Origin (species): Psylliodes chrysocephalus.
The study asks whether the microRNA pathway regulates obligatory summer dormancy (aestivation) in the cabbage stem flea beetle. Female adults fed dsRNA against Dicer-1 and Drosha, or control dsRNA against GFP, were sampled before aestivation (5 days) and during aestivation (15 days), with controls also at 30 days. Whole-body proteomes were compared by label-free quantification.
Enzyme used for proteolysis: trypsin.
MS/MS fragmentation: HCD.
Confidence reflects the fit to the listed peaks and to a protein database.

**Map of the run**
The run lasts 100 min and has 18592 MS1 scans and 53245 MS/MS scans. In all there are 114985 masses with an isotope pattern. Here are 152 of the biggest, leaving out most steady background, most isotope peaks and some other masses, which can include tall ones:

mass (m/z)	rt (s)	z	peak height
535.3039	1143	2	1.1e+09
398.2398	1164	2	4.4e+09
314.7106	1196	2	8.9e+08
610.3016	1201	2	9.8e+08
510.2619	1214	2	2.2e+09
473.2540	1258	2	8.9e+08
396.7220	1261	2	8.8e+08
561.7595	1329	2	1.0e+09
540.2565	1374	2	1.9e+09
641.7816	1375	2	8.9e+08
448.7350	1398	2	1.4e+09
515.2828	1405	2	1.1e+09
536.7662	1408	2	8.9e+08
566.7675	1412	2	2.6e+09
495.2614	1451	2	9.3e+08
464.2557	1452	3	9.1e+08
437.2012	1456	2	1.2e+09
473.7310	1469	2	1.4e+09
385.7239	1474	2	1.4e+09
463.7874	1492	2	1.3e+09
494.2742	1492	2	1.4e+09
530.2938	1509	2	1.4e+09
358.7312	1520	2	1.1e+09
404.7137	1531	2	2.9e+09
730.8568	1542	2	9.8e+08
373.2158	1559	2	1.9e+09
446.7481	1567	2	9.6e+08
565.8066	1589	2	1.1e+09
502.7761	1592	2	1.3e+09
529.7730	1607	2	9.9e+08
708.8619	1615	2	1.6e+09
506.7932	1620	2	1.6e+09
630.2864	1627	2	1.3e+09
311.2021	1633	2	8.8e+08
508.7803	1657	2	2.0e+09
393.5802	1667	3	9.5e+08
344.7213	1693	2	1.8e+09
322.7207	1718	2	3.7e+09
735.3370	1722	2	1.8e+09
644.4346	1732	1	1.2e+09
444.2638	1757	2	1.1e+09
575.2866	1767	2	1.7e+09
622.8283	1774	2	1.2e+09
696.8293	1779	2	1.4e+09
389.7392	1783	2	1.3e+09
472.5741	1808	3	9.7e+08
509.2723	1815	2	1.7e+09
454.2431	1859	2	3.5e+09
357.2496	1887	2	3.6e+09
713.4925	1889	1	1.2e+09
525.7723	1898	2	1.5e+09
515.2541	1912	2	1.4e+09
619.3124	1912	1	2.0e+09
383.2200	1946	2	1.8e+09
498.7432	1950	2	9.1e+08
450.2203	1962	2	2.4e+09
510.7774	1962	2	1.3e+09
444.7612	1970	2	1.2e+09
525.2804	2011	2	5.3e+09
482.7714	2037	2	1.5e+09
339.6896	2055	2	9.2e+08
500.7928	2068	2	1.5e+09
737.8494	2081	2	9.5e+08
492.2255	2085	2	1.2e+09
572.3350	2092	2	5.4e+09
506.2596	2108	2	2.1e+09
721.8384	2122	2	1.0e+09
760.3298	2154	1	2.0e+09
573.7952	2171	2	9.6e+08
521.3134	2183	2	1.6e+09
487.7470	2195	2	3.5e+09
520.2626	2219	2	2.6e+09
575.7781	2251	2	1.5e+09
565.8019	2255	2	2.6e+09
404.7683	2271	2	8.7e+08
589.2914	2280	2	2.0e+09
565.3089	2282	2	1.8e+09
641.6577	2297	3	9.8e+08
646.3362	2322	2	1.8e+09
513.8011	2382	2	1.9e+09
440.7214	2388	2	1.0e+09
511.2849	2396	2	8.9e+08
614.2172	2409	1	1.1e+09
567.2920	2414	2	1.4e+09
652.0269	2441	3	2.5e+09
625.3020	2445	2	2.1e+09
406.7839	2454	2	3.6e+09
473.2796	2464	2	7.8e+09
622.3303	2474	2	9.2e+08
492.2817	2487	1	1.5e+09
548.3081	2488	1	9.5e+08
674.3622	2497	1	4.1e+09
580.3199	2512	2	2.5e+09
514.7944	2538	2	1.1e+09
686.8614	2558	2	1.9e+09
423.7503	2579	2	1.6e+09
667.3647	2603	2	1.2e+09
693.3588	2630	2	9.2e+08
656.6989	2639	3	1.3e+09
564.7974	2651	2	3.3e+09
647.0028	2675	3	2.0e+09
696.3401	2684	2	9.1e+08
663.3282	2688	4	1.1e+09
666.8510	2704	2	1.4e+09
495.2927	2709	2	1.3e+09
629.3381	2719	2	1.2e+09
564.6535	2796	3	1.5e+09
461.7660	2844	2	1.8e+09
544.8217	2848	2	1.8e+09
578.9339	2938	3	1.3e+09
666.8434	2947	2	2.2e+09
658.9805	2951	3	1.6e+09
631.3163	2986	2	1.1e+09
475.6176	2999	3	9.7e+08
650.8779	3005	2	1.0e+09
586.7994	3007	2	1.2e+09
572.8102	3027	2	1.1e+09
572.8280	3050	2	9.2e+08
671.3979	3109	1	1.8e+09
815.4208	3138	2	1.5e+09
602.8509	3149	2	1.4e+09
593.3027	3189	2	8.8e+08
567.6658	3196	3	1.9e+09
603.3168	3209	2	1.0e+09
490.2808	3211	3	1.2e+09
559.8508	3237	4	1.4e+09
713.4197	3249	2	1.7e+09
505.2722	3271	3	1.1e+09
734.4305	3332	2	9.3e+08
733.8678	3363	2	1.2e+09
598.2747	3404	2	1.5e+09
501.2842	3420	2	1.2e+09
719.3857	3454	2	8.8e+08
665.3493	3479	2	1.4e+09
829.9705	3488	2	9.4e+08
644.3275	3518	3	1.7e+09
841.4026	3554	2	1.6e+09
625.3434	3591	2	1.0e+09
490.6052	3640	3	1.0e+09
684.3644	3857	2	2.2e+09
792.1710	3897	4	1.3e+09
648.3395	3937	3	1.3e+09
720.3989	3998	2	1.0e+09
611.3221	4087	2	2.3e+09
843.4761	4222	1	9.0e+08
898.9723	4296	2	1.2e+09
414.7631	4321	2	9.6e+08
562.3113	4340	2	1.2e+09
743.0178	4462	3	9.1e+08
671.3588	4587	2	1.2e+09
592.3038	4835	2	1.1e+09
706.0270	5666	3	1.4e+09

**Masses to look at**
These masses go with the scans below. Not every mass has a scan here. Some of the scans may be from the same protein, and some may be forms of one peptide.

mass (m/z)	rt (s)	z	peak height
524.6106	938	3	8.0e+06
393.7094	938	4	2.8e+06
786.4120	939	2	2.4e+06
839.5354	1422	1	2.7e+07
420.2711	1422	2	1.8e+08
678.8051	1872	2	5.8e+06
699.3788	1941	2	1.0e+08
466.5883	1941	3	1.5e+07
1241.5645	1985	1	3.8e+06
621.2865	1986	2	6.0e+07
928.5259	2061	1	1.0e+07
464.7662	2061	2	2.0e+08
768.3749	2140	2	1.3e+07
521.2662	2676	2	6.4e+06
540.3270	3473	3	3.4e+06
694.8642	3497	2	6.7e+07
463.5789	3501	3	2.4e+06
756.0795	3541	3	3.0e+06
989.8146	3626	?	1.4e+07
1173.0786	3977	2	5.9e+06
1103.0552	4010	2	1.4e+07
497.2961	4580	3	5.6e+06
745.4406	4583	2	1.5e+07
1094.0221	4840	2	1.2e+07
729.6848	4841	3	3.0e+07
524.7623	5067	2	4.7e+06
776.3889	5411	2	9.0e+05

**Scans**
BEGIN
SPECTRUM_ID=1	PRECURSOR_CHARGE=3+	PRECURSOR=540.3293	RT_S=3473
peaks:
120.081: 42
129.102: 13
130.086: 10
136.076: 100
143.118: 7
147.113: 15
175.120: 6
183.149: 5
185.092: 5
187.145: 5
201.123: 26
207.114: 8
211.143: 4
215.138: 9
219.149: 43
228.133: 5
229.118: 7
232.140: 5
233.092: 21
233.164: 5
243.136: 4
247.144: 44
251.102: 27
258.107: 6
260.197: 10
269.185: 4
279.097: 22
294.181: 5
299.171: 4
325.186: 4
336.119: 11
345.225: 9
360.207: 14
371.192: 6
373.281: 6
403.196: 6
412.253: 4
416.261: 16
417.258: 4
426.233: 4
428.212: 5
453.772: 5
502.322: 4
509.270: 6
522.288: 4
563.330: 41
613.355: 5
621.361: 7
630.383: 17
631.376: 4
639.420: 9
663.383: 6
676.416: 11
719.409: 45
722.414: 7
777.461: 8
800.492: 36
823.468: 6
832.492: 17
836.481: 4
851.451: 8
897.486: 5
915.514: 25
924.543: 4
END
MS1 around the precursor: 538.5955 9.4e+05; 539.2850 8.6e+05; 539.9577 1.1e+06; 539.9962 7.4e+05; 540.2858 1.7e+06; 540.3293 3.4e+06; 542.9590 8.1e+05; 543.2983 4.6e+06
Proposed peptide: KNIALVTTTIFALGR at M+1 99%
Fragment annotation: 120.081: imm(F), 175.120: y1, 232.140: y2, 345.225: y3, 412.253: b8-18^2+, 416.261: y4, 563.330: y5, 639.420: b6, 676.416: y6, 777.461: y7, 924.543: b9-18

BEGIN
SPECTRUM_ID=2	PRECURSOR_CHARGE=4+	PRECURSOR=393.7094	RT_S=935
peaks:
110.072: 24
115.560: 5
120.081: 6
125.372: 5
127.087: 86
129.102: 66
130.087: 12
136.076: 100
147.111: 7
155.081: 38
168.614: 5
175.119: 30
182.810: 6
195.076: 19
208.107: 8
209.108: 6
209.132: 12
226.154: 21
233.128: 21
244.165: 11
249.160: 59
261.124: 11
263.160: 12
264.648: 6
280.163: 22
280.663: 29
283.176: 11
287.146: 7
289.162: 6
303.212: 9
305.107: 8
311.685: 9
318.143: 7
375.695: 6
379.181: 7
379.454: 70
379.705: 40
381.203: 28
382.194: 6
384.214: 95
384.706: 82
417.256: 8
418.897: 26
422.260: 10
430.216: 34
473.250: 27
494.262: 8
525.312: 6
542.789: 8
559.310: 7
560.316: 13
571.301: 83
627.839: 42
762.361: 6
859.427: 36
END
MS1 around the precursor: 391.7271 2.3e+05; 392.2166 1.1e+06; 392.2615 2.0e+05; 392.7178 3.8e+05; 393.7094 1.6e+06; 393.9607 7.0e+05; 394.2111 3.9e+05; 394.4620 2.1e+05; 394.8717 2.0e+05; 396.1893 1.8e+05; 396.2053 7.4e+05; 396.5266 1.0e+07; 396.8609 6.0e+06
Proposed peptide: GPYLGPKPSEENKR 99%
Fragment annotation: 127.087: a2, 136.076: imm(Y), 155.081: b2, 175.119: y1, 209.132: y3^2+, 226.154: internal PK, 233.128: internal PY-28, 261.124: internal PY, 264.648: y4-18^2+, 283.176: internal GPK, 287.146: y7^3+, 303.212: y2, 318.143: b3, 379.454: y13^4+, 379.705: y13^4+ iso1, 381.203: y10^3+, 417.256: y3, 418.897: y11^3+, 430.216: y7^2+, 473.250: y12^3+, 494.262: y8^2+, 542.789: y9^2+, 571.301: y10^2+, 627.839: y11^2+, 859.427: y7

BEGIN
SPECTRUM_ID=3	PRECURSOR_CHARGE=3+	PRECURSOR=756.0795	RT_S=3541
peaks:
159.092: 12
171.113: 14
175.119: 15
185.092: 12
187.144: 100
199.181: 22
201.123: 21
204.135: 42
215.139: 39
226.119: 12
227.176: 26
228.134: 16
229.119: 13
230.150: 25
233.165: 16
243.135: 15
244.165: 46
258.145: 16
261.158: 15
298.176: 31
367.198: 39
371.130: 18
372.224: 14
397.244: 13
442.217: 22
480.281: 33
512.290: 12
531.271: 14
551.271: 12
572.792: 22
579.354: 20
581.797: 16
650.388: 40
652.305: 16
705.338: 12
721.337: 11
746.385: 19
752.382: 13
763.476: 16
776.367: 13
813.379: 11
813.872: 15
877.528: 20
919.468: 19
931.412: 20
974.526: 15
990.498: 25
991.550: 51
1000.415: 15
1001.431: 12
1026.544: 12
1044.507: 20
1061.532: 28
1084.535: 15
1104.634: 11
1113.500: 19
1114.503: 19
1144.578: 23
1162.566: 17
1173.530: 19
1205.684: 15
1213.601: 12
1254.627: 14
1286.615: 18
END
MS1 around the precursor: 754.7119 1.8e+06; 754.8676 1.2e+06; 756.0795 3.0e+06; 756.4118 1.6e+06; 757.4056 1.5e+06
Proposed peptide: TLGENHPAVAATLNNLAVLYGK 99%
Fragment annotation: 171.113: internal LG, 187.144: a2, 204.135: y2, 215.139: b2, 228.134: internal LN, 244.165: a3, 367.198: y3, 480.281: y4, 531.271: b11^2+, 572.792: b12-18^2+, 579.354: y5, 581.797: b12^2+, 650.388: y6, 652.305: b6, 752.382: b15^2+, 763.476: y7, 877.528: y8, 919.468: b9, 974.526: y9-17, 990.498: b10, 991.550: y9, 1026.544: y20^2+, 1044.507: b11-17, 1061.532: b11, 1104.634: y10, 1144.578: b12-18, 1162.566: b12, 1205.684: y11

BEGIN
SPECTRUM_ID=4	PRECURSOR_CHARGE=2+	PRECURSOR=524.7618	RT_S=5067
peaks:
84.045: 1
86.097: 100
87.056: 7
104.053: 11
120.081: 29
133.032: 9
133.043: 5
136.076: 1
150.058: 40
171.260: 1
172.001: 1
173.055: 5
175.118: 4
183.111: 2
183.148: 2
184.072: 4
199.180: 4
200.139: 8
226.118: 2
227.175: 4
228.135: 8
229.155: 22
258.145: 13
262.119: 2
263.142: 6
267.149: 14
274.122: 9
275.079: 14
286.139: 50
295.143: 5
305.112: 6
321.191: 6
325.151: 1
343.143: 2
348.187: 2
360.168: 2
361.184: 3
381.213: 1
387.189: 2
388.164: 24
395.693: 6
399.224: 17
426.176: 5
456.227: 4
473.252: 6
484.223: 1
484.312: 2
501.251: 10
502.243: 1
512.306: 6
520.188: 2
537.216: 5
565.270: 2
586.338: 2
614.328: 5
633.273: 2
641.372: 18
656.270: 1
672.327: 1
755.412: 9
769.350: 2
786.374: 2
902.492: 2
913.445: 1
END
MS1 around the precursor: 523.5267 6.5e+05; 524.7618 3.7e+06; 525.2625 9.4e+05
Proposed peptide: DGIILC(cam)NLM 99%
Fragment annotation: 86.097: imm(L/I), 87.056: imm(N), 104.053: imm(M), 133.043: imm(C(cam)), 150.058: y1, 173.055: b2, 199.180: internal II-28, 200.139: internal NL-28, 227.175: internal II, 228.135: internal NL, 258.145: a3, 263.142: y2, 274.122: internal LC(cam), 275.079: internal C(cam)N, 286.139: b3, 381.213: b4-18, 388.164: internal LC(cam)N, 399.224: b4, 484.312: a5, 501.251: internal ILC(cam)N, 512.306: b5, 520.188: y4-17, 537.216: y4, 633.273: y5-17, 769.350: b7-17, 786.374: b7

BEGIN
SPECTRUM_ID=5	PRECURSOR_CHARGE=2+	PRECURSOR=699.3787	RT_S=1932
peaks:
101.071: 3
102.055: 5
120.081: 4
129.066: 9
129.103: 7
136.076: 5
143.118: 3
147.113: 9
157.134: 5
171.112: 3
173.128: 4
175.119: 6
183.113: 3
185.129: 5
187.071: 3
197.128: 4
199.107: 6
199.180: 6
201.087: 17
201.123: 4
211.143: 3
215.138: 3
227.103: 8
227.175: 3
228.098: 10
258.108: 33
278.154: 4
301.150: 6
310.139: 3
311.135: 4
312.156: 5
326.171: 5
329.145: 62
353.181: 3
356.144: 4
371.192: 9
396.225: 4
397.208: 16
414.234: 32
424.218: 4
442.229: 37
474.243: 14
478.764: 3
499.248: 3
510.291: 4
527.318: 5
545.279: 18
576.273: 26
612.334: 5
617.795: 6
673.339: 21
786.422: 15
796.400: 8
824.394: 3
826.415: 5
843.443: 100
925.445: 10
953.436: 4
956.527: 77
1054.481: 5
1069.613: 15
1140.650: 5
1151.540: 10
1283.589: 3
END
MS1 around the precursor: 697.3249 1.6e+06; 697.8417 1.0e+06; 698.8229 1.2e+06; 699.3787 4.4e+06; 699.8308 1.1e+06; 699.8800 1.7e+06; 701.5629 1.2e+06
Proposed peptide: AGEAIIGLQAGQNR 99%
Fragment annotation: 101.071: a2, 102.055: imm(E), 129.066: b2, 143.118: internal IG-28, 157.134: internal AI-28, 171.112: internal IG, 175.119: y1, 185.129: internal AI, 187.071: internal GE, 199.180: internal II-28, 201.087: internal EA, 227.175: internal II, 258.108: b3, 301.150: a4, 311.135: b4-18, 329.145: b4, 371.192: internal GEAI, 414.234: a5, 424.218: b5-18, 442.229: b5, 474.243: y4, 478.764: y9^2+, 545.279: y5, 612.334: b7, 673.339: y6, 786.422: y7, 826.415: y8-17, 843.443: y8, 956.527: y9, 1069.613: y10, 1140.650: y11
Probably mixed in: GSTPEEGALNYMK [z=2] - 147.113: y1, 278.154: y2, 796.400: y7, 925.445: y8, 1054.481: y9, 1151.540: y10

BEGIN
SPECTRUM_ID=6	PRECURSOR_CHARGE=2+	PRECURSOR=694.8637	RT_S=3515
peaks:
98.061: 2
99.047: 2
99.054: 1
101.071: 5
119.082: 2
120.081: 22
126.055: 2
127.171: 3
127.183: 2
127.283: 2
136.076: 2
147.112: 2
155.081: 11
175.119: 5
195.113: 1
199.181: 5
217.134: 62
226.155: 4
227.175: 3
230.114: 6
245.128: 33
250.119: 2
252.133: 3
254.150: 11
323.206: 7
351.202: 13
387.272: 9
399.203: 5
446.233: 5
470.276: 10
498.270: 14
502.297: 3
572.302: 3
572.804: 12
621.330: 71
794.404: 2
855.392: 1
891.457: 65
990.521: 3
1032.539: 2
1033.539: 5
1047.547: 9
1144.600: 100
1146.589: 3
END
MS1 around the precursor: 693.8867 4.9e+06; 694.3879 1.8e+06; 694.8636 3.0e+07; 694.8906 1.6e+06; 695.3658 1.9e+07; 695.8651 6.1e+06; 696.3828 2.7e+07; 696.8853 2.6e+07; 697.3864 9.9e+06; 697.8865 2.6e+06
Proposed peptide: FPPGVPYEDVLR 99%
Fragment annotation: 120.081: imm(F), 136.076: imm(Y), 155.081: internal PG, 175.119: y1, 195.113: internal PP, 217.134: a2, 245.128: b2, 252.133: internal PPG, 254.150: internal PGV, 351.202: internal PPGV, 387.272: y3, 399.203: b4, 446.233: y7^2+, 470.276: a5, 498.270: b5, 502.297: y4, 572.804: y10^2+, 621.330: y11^2+, 794.404: y6, 891.457: y7, 990.521: y8, 1047.547: y9, 1144.600: y10

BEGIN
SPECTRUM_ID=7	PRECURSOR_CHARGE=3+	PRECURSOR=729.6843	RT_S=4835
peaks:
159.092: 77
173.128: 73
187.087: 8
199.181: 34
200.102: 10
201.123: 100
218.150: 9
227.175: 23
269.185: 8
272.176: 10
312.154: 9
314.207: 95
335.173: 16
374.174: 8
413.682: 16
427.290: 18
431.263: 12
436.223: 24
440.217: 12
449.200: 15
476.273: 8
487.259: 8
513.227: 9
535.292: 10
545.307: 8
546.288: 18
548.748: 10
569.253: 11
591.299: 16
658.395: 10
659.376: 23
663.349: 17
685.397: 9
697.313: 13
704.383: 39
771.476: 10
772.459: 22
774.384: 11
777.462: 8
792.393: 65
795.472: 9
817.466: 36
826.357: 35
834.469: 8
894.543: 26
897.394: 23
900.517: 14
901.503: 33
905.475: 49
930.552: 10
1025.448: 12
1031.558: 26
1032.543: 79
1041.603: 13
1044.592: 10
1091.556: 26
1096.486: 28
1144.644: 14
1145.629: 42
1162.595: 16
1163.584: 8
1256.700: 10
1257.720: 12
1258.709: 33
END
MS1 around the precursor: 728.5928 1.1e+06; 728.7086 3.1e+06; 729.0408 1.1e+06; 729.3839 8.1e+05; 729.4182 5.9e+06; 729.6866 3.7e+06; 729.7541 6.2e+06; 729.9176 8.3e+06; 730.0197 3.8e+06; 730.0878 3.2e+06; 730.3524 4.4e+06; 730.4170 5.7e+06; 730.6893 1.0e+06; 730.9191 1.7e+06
Proposed peptide: DPVQEQEAQAWIEQVTGMK 99%
Fragment annotation: 159.092: imm(W), 312.154: b3, 335.173: y3, 436.223: y4, 440.217: b4, 535.292: y5, 546.288: y9^2+, 569.253: b5, 663.349: y6, 697.313: b6, 774.384: y7-18, 792.393: y7, 826.357: b7, 897.394: b8, 905.475: y8, 1025.448: b9, 1091.556: y9, 1096.486: b10, 1162.595: y10
Probably mixed in: TVLIMELINNVAK [z=2] - 201.123: b2, 218.150: y2, 314.207: b3, 427.290: b4, 431.263: y4, 545.307: y5, 771.476: y7, 900.517: y8, 1031.558: y9, 1144.644: y10, 1257.720: y11

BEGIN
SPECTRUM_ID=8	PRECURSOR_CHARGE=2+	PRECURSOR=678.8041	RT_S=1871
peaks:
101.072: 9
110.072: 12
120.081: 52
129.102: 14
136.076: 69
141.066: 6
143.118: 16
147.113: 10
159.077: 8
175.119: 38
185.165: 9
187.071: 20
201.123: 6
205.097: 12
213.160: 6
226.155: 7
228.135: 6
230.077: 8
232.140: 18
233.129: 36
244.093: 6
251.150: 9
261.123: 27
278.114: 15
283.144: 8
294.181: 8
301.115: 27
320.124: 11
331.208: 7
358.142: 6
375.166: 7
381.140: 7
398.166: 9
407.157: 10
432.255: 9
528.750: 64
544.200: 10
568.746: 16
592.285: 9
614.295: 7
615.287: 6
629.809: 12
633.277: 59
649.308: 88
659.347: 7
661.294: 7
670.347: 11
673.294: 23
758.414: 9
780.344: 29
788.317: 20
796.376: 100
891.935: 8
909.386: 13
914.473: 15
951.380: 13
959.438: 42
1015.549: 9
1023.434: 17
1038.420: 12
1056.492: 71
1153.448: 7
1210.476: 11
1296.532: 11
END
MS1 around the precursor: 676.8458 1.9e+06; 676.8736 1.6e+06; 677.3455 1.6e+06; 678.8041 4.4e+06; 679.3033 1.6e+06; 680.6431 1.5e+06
Proposed peptide: ADNPYFGC(cam)TVGR 99%
Fragment annotation: 120.081: imm(F), 136.076: imm(Y), 159.077: a2, 175.119: y1, 187.071: b2, 201.123: internal TV, 205.097: internal FG, 230.077: internal DN, 232.140: y2, 233.129: internal PY-28, 261.123: internal PY, 301.115: b3, 331.208: y3, 375.166: internal NPY, 381.140: b4-17, 398.166: b4, 432.255: y4, 528.750: y9^2+, 544.200: b5-17, 592.285: y5, 649.308: y6, 796.376: y7, 959.438: y8, 1056.492: y9

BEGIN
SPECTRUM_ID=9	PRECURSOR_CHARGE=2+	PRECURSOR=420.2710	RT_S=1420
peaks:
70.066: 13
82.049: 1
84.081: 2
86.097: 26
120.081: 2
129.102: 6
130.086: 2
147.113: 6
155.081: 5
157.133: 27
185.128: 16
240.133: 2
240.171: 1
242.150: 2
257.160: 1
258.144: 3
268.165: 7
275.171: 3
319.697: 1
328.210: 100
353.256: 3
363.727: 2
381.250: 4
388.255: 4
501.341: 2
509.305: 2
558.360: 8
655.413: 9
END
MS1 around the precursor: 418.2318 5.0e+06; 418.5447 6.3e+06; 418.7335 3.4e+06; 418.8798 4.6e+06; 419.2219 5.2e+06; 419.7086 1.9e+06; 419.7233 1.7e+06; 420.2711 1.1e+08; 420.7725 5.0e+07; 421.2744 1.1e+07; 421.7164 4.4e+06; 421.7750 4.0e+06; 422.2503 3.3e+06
Proposed peptide: LAPGIIQK 99%
Fragment annotation: 70.066: imm(P), 84.081: imm(K-17), 86.097: imm(L/I), 129.102: y1-18, 130.086: y1-17, 147.113: y1, 155.081: internal PG, 157.133: a2, 185.128: b2, 242.150: internal IQ, 257.160: y2-18, 258.144: y2-17, 268.165: internal PGI, 275.171: y2, 319.697: y6-17^2+, 328.210: y6^2+, 363.727: y7^2+, 381.250: internal PGII, 388.255: y3, 501.341: y4, 509.305: internal PGIIQ, 558.360: y5, 655.413: y6

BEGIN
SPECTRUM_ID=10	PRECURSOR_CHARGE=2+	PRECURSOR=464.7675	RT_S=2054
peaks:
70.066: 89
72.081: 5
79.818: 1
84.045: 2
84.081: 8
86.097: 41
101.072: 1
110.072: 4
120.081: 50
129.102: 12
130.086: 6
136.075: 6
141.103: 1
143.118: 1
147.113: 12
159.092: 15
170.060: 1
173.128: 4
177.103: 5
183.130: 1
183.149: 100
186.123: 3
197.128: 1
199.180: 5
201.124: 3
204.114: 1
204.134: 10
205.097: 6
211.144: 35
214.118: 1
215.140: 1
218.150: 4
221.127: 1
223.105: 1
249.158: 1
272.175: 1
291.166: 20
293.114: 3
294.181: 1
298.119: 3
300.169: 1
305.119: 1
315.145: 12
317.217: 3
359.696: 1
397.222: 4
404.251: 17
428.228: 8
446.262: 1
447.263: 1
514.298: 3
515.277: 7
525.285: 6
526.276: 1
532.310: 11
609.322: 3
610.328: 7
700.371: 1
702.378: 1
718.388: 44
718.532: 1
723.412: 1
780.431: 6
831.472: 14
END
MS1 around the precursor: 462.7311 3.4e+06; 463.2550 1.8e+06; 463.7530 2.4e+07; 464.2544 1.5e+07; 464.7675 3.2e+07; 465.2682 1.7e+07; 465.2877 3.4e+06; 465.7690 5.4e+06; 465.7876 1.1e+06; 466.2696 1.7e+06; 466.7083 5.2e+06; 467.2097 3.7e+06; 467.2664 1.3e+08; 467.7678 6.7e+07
Proposed peptide: PLWQISGK 99%
Fragment annotation: 70.066: imm(P), 84.045: imm(Q-17), 84.081: imm(K-17), 86.097: imm(L/I), 101.072: imm(Q), 129.102: y1-18, 130.086: y1-17, 147.113: y1, 159.092: imm(W), 173.128: internal IS-28, 183.149: a2, 186.123: y2-18, 201.124: internal IS, 204.134: y2, 211.144: b2, 272.175: internal LW-28, 291.166: y3, 300.169: internal LW, 315.145: internal WQ, 359.696: y6^2+, 397.222: b3, 404.251: y4, 428.228: internal LWQ, 514.298: y5-18, 515.277: y5-17, 525.285: b4, 532.310: y5, 700.371: y6-18, 718.388: y6, 831.472: y7

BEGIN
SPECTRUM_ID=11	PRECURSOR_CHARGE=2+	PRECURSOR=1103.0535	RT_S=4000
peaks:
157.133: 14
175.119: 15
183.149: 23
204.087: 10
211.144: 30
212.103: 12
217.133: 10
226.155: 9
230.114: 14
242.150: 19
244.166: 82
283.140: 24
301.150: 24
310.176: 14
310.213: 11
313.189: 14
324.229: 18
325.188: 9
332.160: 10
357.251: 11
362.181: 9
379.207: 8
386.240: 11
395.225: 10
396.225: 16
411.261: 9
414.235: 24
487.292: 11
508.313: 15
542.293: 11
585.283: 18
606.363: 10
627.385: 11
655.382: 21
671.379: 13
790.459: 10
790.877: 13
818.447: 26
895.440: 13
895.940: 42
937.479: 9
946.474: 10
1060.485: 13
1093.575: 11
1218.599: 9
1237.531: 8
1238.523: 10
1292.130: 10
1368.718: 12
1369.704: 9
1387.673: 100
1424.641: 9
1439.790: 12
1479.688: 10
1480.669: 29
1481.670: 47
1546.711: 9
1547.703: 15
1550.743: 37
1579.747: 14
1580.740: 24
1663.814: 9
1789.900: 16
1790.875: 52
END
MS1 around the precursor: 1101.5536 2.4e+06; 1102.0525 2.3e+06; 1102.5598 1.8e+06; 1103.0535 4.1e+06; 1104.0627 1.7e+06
Proposed peptide: FPSPLLYPGETYNTTTIYK 90%
Fragment annotation: 217.133: a2, 310.176: y2, 324.229: internal PLL, 332.160: b3, 395.225: internal PSPL, 411.261: internal SPLL, 487.292: internal PLLY, 508.313: internal PSPLL, 542.293: b5, 627.385: a6, 655.382: b6, 671.379: internal PSPLLY, 818.447: b7, 937.479: y16^2+, 1387.673: y12, 1479.688: b13, 1550.743: y13, 1580.740: b14, 1663.814: y14

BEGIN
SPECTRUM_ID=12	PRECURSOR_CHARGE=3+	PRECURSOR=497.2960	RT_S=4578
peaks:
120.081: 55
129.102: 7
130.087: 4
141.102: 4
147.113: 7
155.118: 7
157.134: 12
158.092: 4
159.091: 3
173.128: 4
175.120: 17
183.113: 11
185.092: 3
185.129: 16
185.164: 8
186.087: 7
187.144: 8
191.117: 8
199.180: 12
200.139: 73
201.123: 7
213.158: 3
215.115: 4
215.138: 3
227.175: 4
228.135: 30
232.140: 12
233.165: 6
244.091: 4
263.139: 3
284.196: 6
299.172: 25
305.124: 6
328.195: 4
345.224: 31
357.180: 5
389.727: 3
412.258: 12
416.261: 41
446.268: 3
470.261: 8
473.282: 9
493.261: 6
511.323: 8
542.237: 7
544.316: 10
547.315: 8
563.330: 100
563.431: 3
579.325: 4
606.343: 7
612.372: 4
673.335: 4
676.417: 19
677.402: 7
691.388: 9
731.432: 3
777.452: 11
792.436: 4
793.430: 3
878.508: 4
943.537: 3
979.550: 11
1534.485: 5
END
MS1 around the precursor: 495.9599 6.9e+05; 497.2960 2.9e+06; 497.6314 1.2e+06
Proposed peptide: NIALVTTTIFALGR 99%
Fragment annotation: 120.081: imm(F), 157.134: internal IA-28, 158.092: y1-17, 173.128: internal VT-28, 175.120: y1, 183.113: internal VT-18, 185.129: internal IA, 185.164: internal LV-28, 187.144: internal TI-28, 200.139: a2, 201.123: internal VT, 213.158: internal LV, 215.115: y2-17, 215.138: internal TI, 228.135: b2, 232.140: y2, 284.196: internal ALV, 299.172: b3, 328.195: y3-17, 345.224: y3, 412.258: b4, 416.261: y4, 511.323: b5, 563.330: y5, 612.372: b6, 676.417: y6, 777.452: y7, 878.508: y8, 979.550: y9

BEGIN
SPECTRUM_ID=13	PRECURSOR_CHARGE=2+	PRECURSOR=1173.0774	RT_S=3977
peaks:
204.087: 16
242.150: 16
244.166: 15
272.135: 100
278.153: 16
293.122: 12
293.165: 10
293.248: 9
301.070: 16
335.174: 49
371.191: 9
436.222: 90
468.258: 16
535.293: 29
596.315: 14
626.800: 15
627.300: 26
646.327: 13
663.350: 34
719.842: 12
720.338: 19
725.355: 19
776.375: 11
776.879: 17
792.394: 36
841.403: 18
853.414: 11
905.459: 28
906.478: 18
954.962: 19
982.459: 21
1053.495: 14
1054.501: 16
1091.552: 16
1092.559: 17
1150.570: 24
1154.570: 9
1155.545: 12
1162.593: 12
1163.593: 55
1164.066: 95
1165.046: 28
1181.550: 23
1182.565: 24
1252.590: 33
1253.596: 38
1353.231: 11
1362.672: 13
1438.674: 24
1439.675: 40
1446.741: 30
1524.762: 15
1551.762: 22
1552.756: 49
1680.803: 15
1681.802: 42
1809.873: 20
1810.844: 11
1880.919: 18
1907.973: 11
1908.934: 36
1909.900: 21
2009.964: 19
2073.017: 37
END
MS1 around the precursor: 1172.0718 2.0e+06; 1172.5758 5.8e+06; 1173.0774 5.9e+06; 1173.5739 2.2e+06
Proposed peptide: RDPVQEQEAQAWIEQVTGMK at M+2 99%
Fragment annotation: 272.135: b2, 278.153: y2, 335.174: y3, 371.191: internal IEQ, 436.222: y4, 468.258: b4, 535.293: y5, 596.315: b5, 626.800: b11^2+, 627.300: b11^2+ iso1, 646.327: y6-17, 663.350: y6, 719.842: b12^2+, 720.338: b12^2+ iso1, 725.355: b6, 776.375: b13^2+, 776.879: b13^2+ iso1, 792.394: y7, 853.414: b7, 982.459: b8, 1053.495: b9, 1054.501: b9 iso1, 1091.552: y9, 1092.559: y9 iso1, 1162.593: y10, 1163.593: y10 iso1, 1181.550: b10, 1252.590: b11, 1253.596: b11 iso1, 1438.674: b12, 1439.675: b12 iso1, 1551.762: b13, 1552.756: b13 iso1, 1680.803: b14, 1681.802: b14 iso1

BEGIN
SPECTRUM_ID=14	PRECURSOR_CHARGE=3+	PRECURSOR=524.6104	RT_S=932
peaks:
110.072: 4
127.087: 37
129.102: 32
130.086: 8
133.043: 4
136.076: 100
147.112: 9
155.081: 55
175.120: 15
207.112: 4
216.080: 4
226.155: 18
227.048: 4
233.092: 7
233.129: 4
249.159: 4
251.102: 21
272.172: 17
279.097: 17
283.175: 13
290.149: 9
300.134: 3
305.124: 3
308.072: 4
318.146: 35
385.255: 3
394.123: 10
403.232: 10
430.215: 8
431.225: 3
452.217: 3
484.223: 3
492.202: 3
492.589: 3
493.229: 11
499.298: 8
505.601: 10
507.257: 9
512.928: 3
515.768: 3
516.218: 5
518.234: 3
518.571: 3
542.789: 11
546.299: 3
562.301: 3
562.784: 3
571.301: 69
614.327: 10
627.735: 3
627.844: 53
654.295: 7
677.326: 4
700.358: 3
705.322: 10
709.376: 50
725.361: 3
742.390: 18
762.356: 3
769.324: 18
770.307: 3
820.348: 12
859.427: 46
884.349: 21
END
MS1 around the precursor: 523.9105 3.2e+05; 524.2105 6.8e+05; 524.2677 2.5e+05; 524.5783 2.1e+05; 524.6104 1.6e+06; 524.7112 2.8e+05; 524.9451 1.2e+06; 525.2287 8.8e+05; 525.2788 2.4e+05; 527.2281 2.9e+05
Same neutral mass as scan 2, at another charge and at about the same time. Recurring here: that scan's b2, b3, y1, y7, y7^2+, y9^2+, y10^2+ and y11^2+.
Proposed peptide: GPYLGPKPSEENKR 99%
Fragment annotation: 127.087: a2, 136.076: imm(Y), 155.081: b2, 175.120: y1, 226.155: internal PK, 283.175: internal GPK, 290.149: a3, 300.134: b3-18, 318.146: b3, 403.232: a4, 430.215: y7^2+, 431.225: b4, 505.601: y13^3+, 542.789: y9^2+, 546.299: y4, 562.301: y10-18^2+, 562.784: y10-17^2+, 571.301: y10^2+, 627.844: y11^2+, 709.376: y12^2+, 859.427: y7
Probably mixed in: YDDMASAM(ox)K [z=2] - 147.112: y1, 279.097: b2, 394.123: b3, 452.217: y4, 654.295: y6, 769.324: y7, 884.349: y8

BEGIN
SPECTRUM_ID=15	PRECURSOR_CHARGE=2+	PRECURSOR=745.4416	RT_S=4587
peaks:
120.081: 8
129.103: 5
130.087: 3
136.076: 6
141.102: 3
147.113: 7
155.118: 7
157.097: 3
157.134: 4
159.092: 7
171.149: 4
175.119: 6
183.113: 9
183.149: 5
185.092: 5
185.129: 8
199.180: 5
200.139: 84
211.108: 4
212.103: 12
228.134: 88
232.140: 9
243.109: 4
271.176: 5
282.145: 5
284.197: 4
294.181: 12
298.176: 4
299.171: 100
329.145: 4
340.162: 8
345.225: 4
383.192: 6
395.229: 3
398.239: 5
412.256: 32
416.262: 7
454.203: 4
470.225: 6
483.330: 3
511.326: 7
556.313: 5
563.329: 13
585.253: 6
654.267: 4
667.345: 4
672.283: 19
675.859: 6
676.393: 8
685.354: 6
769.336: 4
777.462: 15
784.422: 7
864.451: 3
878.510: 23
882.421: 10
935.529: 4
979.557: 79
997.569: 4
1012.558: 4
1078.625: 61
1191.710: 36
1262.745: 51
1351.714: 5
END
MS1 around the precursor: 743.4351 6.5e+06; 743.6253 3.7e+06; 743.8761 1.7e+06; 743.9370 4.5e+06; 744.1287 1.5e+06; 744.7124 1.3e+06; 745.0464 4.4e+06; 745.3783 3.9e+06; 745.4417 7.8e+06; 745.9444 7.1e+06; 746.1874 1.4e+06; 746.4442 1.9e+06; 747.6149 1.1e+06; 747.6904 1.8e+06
The same neutral mass as scan 12, in a different charge state and at about the same time. The peaks in common include that scan's y1, y2, y3, y4, y5, y7, y8 and y9.
Proposed peptide: NIALVTTTIFALGR 99%
Fragment annotation: 120.081: imm(F), 157.134: internal IA-28, 175.119: y1, 185.129: internal IA, 200.139: a2, 211.108: b2-17, 228.134: b2, 232.140: y2, 271.176: a3, 282.145: b3-17, 284.197: internal ALV, 299.171: b3, 345.225: y3, 395.229: b4-17, 412.256: b4, 416.262: y4, 483.330: a5, 511.326: b5, 563.329: y5, 777.462: y7, 878.510: y8, 979.557: y9, 1078.625: y10, 1191.710: y11, 1262.745: y12

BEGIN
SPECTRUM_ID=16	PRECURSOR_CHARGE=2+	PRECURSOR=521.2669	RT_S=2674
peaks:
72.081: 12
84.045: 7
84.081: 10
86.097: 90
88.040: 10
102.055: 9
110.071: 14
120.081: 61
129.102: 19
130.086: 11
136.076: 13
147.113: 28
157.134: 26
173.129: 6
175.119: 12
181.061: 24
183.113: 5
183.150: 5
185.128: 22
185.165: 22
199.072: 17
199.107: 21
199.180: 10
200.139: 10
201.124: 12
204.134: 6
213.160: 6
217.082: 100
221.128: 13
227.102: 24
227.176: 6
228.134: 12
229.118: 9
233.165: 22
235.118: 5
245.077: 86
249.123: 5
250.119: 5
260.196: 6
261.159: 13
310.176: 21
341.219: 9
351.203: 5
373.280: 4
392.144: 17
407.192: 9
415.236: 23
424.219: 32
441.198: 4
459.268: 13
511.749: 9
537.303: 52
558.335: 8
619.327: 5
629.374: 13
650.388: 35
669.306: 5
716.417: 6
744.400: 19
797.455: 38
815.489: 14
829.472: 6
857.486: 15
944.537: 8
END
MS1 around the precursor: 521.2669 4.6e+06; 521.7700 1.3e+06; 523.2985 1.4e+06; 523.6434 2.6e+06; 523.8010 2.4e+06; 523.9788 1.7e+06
Proposed peptide: DEFIINYK 99%
Fragment annotation: 84.045: imm(E-18), 84.081: imm(K-17), 86.097: imm(L/I), 88.040: a1, 102.055: imm(E), 120.081: imm(F), 129.102: y1-18, 130.086: y1-17, 136.076: imm(Y), 147.113: y1, 199.180: internal II-28, 200.139: internal IN-28, 217.082: a2, 227.176: internal II, 228.134: internal IN, 233.165: internal FI-28, 245.077: b2, 261.159: internal FI, 310.176: y2, 341.219: internal IIN, 392.144: b3, 407.192: y3-17, 424.219: y3, 537.303: y4, 650.388: y5, 797.455: y6

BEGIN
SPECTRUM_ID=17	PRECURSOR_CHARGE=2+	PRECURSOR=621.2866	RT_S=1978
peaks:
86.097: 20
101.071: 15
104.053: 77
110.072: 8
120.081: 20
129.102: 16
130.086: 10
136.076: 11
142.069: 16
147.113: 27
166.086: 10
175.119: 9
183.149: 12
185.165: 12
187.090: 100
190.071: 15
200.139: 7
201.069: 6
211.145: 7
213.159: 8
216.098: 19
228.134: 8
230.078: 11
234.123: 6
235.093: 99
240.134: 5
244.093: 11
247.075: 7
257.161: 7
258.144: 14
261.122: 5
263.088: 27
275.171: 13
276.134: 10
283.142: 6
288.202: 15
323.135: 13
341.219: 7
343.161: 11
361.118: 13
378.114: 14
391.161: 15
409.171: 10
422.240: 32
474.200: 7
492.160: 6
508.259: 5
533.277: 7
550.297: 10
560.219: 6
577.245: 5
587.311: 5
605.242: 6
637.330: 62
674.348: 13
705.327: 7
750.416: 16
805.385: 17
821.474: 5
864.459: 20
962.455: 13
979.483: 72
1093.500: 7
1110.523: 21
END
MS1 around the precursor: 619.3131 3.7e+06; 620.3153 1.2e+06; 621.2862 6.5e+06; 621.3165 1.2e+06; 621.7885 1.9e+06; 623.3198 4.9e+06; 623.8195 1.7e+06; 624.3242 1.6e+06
Proposed peptide: MMDNLSQFQK 99%
Fragment annotation: 86.097: imm(L/I), 101.071: imm(Q), 104.053: imm(M), 120.081: imm(F), 129.102: y1-18, 130.086: y1-17, 147.113: y1, 200.139: internal NL-28, 216.098: internal SQ, 228.134: internal NL, 230.078: internal DN, 235.093: a2, 247.075: internal MD, 257.161: y2-18, 258.144: y2-17, 263.088: b2, 275.171: y2, 276.134: internal QF, 343.161: internal DNL, 361.118: internal MDN, 378.114: b3, 422.240: y3, 474.200: internal MDNL, 492.160: b4, 533.277: y4-17, 550.297: y4, 577.245: a5, 605.242: b5, 637.330: y5, 750.416: y6, 864.459: y7, 962.455: y8-17, 979.483: y8, 1093.500: y9-17, 1110.523: y9

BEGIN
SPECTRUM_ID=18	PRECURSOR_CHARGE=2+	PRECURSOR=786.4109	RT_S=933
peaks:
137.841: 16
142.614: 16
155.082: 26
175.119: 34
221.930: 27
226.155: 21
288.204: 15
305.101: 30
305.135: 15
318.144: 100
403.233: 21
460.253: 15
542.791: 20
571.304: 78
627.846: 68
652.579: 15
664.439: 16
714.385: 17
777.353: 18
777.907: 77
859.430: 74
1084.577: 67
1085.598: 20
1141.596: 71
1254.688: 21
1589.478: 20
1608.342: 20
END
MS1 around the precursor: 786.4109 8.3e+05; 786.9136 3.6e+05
Same neutral mass as scan 2, at another charge and at about the same time. Recurring here: scan 2's b2, b3, y1, y7, y9^2+, y10^2+ and y11^2+.
Proposed peptide: GPYLGPKPSEENKR 90%
Fragment annotation: 155.082: b2, 175.119: y1, 226.155: internal PK, 318.144: b3, 542.791: y9^2+, 571.304: y10^2+, 627.846: y11^2+, 777.907: precursor-17^2+, 859.430: y7, 1084.577: y9, 1141.596: y10, 1254.688: y11

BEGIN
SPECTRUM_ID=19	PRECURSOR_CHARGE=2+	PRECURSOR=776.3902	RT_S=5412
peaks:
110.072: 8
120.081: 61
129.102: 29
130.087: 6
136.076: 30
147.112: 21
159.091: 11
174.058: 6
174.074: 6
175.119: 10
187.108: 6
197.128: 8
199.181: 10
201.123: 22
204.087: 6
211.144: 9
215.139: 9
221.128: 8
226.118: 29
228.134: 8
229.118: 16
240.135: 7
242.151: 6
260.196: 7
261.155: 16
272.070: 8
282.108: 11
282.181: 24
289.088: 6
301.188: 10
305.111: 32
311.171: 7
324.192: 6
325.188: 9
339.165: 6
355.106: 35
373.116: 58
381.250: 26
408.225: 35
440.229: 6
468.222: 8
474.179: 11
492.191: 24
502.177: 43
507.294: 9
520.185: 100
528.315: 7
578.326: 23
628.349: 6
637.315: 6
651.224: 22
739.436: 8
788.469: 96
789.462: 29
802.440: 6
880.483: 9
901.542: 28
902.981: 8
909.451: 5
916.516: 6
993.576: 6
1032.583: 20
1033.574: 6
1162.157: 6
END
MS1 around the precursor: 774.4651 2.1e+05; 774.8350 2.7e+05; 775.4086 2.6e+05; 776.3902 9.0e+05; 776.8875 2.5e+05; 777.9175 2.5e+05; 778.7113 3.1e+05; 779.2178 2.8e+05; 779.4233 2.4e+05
Proposed peptide: (pyro)-QC(cam)TFMLPIAVFNK 99%
Fragment annotation: 120.081: imm(F), 129.102: y1-18, 130.087: y1-17, 147.112: y1, 211.144: internal LP, 261.155: y2, 272.070: b2, 282.181: internal PIA, 355.106: b3-18, 373.116: b3, 381.250: internal PIAV, 408.225: y3, 492.191: a4, 502.177: b4-18, 507.294: y4, 520.185: b4, 528.315: internal PIAVF, 578.326: y5, 651.224: b5, 788.469: y7, 901.542: y8, 1032.583: y9

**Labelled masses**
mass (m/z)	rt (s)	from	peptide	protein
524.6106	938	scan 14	GPYLGPKPSEENKR	Calponin-homology (CH) domain-containing protein (A0A9P0GE06)
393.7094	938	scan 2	GPYLGPKPSEENKR	Calponin-homology (CH) domain-containing protein (A0A9P0GE06)
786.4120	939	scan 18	GPYLGPKPSEENKR	Calponin-homology (CH) domain-containing protein (A0A9P0GE06)
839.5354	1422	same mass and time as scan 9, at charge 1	LAPGIIQK	Calponin-homology (CH) domain-containing protein (A0A9P0GE06)
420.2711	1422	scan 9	LAPGIIQK	Calponin-homology (CH) domain-containing protein (A0A9P0GE06)
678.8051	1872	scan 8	ADNPYFGC(cam)TVGR	Aldose 1-epimerase (A0A9P0CKM4)
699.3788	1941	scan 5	AGEAIIGLQAGQNR	Calponin-homology (CH) domain-containing protein (A0A9P0GE06)
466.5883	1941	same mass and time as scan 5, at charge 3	AGEAIIGLQAGQNR	Calponin-homology (CH) domain-containing protein (A0A9P0GE06)
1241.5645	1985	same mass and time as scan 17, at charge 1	MMDNLSQFQK	Calponin-homology (CH) domain-containing protein (A0A9P0GE06)
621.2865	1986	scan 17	MMDNLSQFQK	Calponin-homology (CH) domain-containing protein (A0A9P0GE06)
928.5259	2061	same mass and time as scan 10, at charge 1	PLWQISGK	Calponin-homology (CH) domain-containing protein (A0A9P0GE06)
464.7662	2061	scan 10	PLWQISGK	Calponin-homology (CH) domain-containing protein (A0A9P0GE06)
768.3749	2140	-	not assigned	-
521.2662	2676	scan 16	DEFIINYK	Aldose 1-epimerase (A0A9P0CKM4)
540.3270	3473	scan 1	KNIALVTTTIFALGR at M+1	Calponin-homology (CH) domain-containing protein (A0A9P0GE06)
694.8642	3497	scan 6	FPPGVPYEDVLR	Calponin-homology (CH) domain-containing protein (A0A9P0GE06)
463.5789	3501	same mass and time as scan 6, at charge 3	FPPGVPYEDVLR	Calponin-homology (CH) domain-containing protein (A0A9P0GE06)
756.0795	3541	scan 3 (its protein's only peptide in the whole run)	TLGENHPAVAATLNNLAVLYGK	Kinesin light chain (A0A9P0CLP1) (rests on one peptide)
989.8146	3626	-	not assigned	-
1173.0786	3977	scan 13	RDPVQEQEAQAWIEQVTGMK at M+2	Calponin-homology (CH) domain-containing protein (A0A9P0GE06)
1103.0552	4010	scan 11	FPSPLLYPGETYNTTTIYK	Aldose 1-epimerase (A0A9P0CKM4)
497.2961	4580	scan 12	NIALVTTTIFALGR	Calponin-homology (CH) domain-containing protein (A0A9P0GE06)
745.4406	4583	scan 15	NIALVTTTIFALGR	Calponin-homology (CH) domain-containing protein (A0A9P0GE06)
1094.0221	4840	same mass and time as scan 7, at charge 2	DPVQEQEAQAWIEQVTGMK	Calponin-homology (CH) domain-containing protein (A0A9P0GE06)
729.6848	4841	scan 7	DPVQEQEAQAWIEQVTGMK	Calponin-homology (CH) domain-containing protein (A0A9P0GE06)
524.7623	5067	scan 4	DGIILC(cam)NLM	Calponin-homology (CH) domain-containing protein (A0A9P0GE06)
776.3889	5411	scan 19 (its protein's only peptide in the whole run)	(pyro)-QC(cam)TFMLPIAVFNK	CHK kinase-like domain-containing protein (A0A9P0CR58) (rests on one peptide)

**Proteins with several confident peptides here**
- Scans 1, 2, 4, 5, 6, 7, 9, 10, 12, 13, 14, 15, 17 and 18: 11 peptides of Calponin-homology (CH) domain-containing protein (PSYICH_LOCUS6789, A0A9P0GE06). These scans cover residues 7-55, 58-65, 75-84, 106-120, 130-143 and 152-165 of its 184 residues.
- Scans 8, 11 and 16: 3 peptides of Aldose 1-epimerase (PSYICH_LOCUS2134, A0A9P0CKM4). These scans cover residues 83-94, 172-179 and 341-359 of its 363 residues.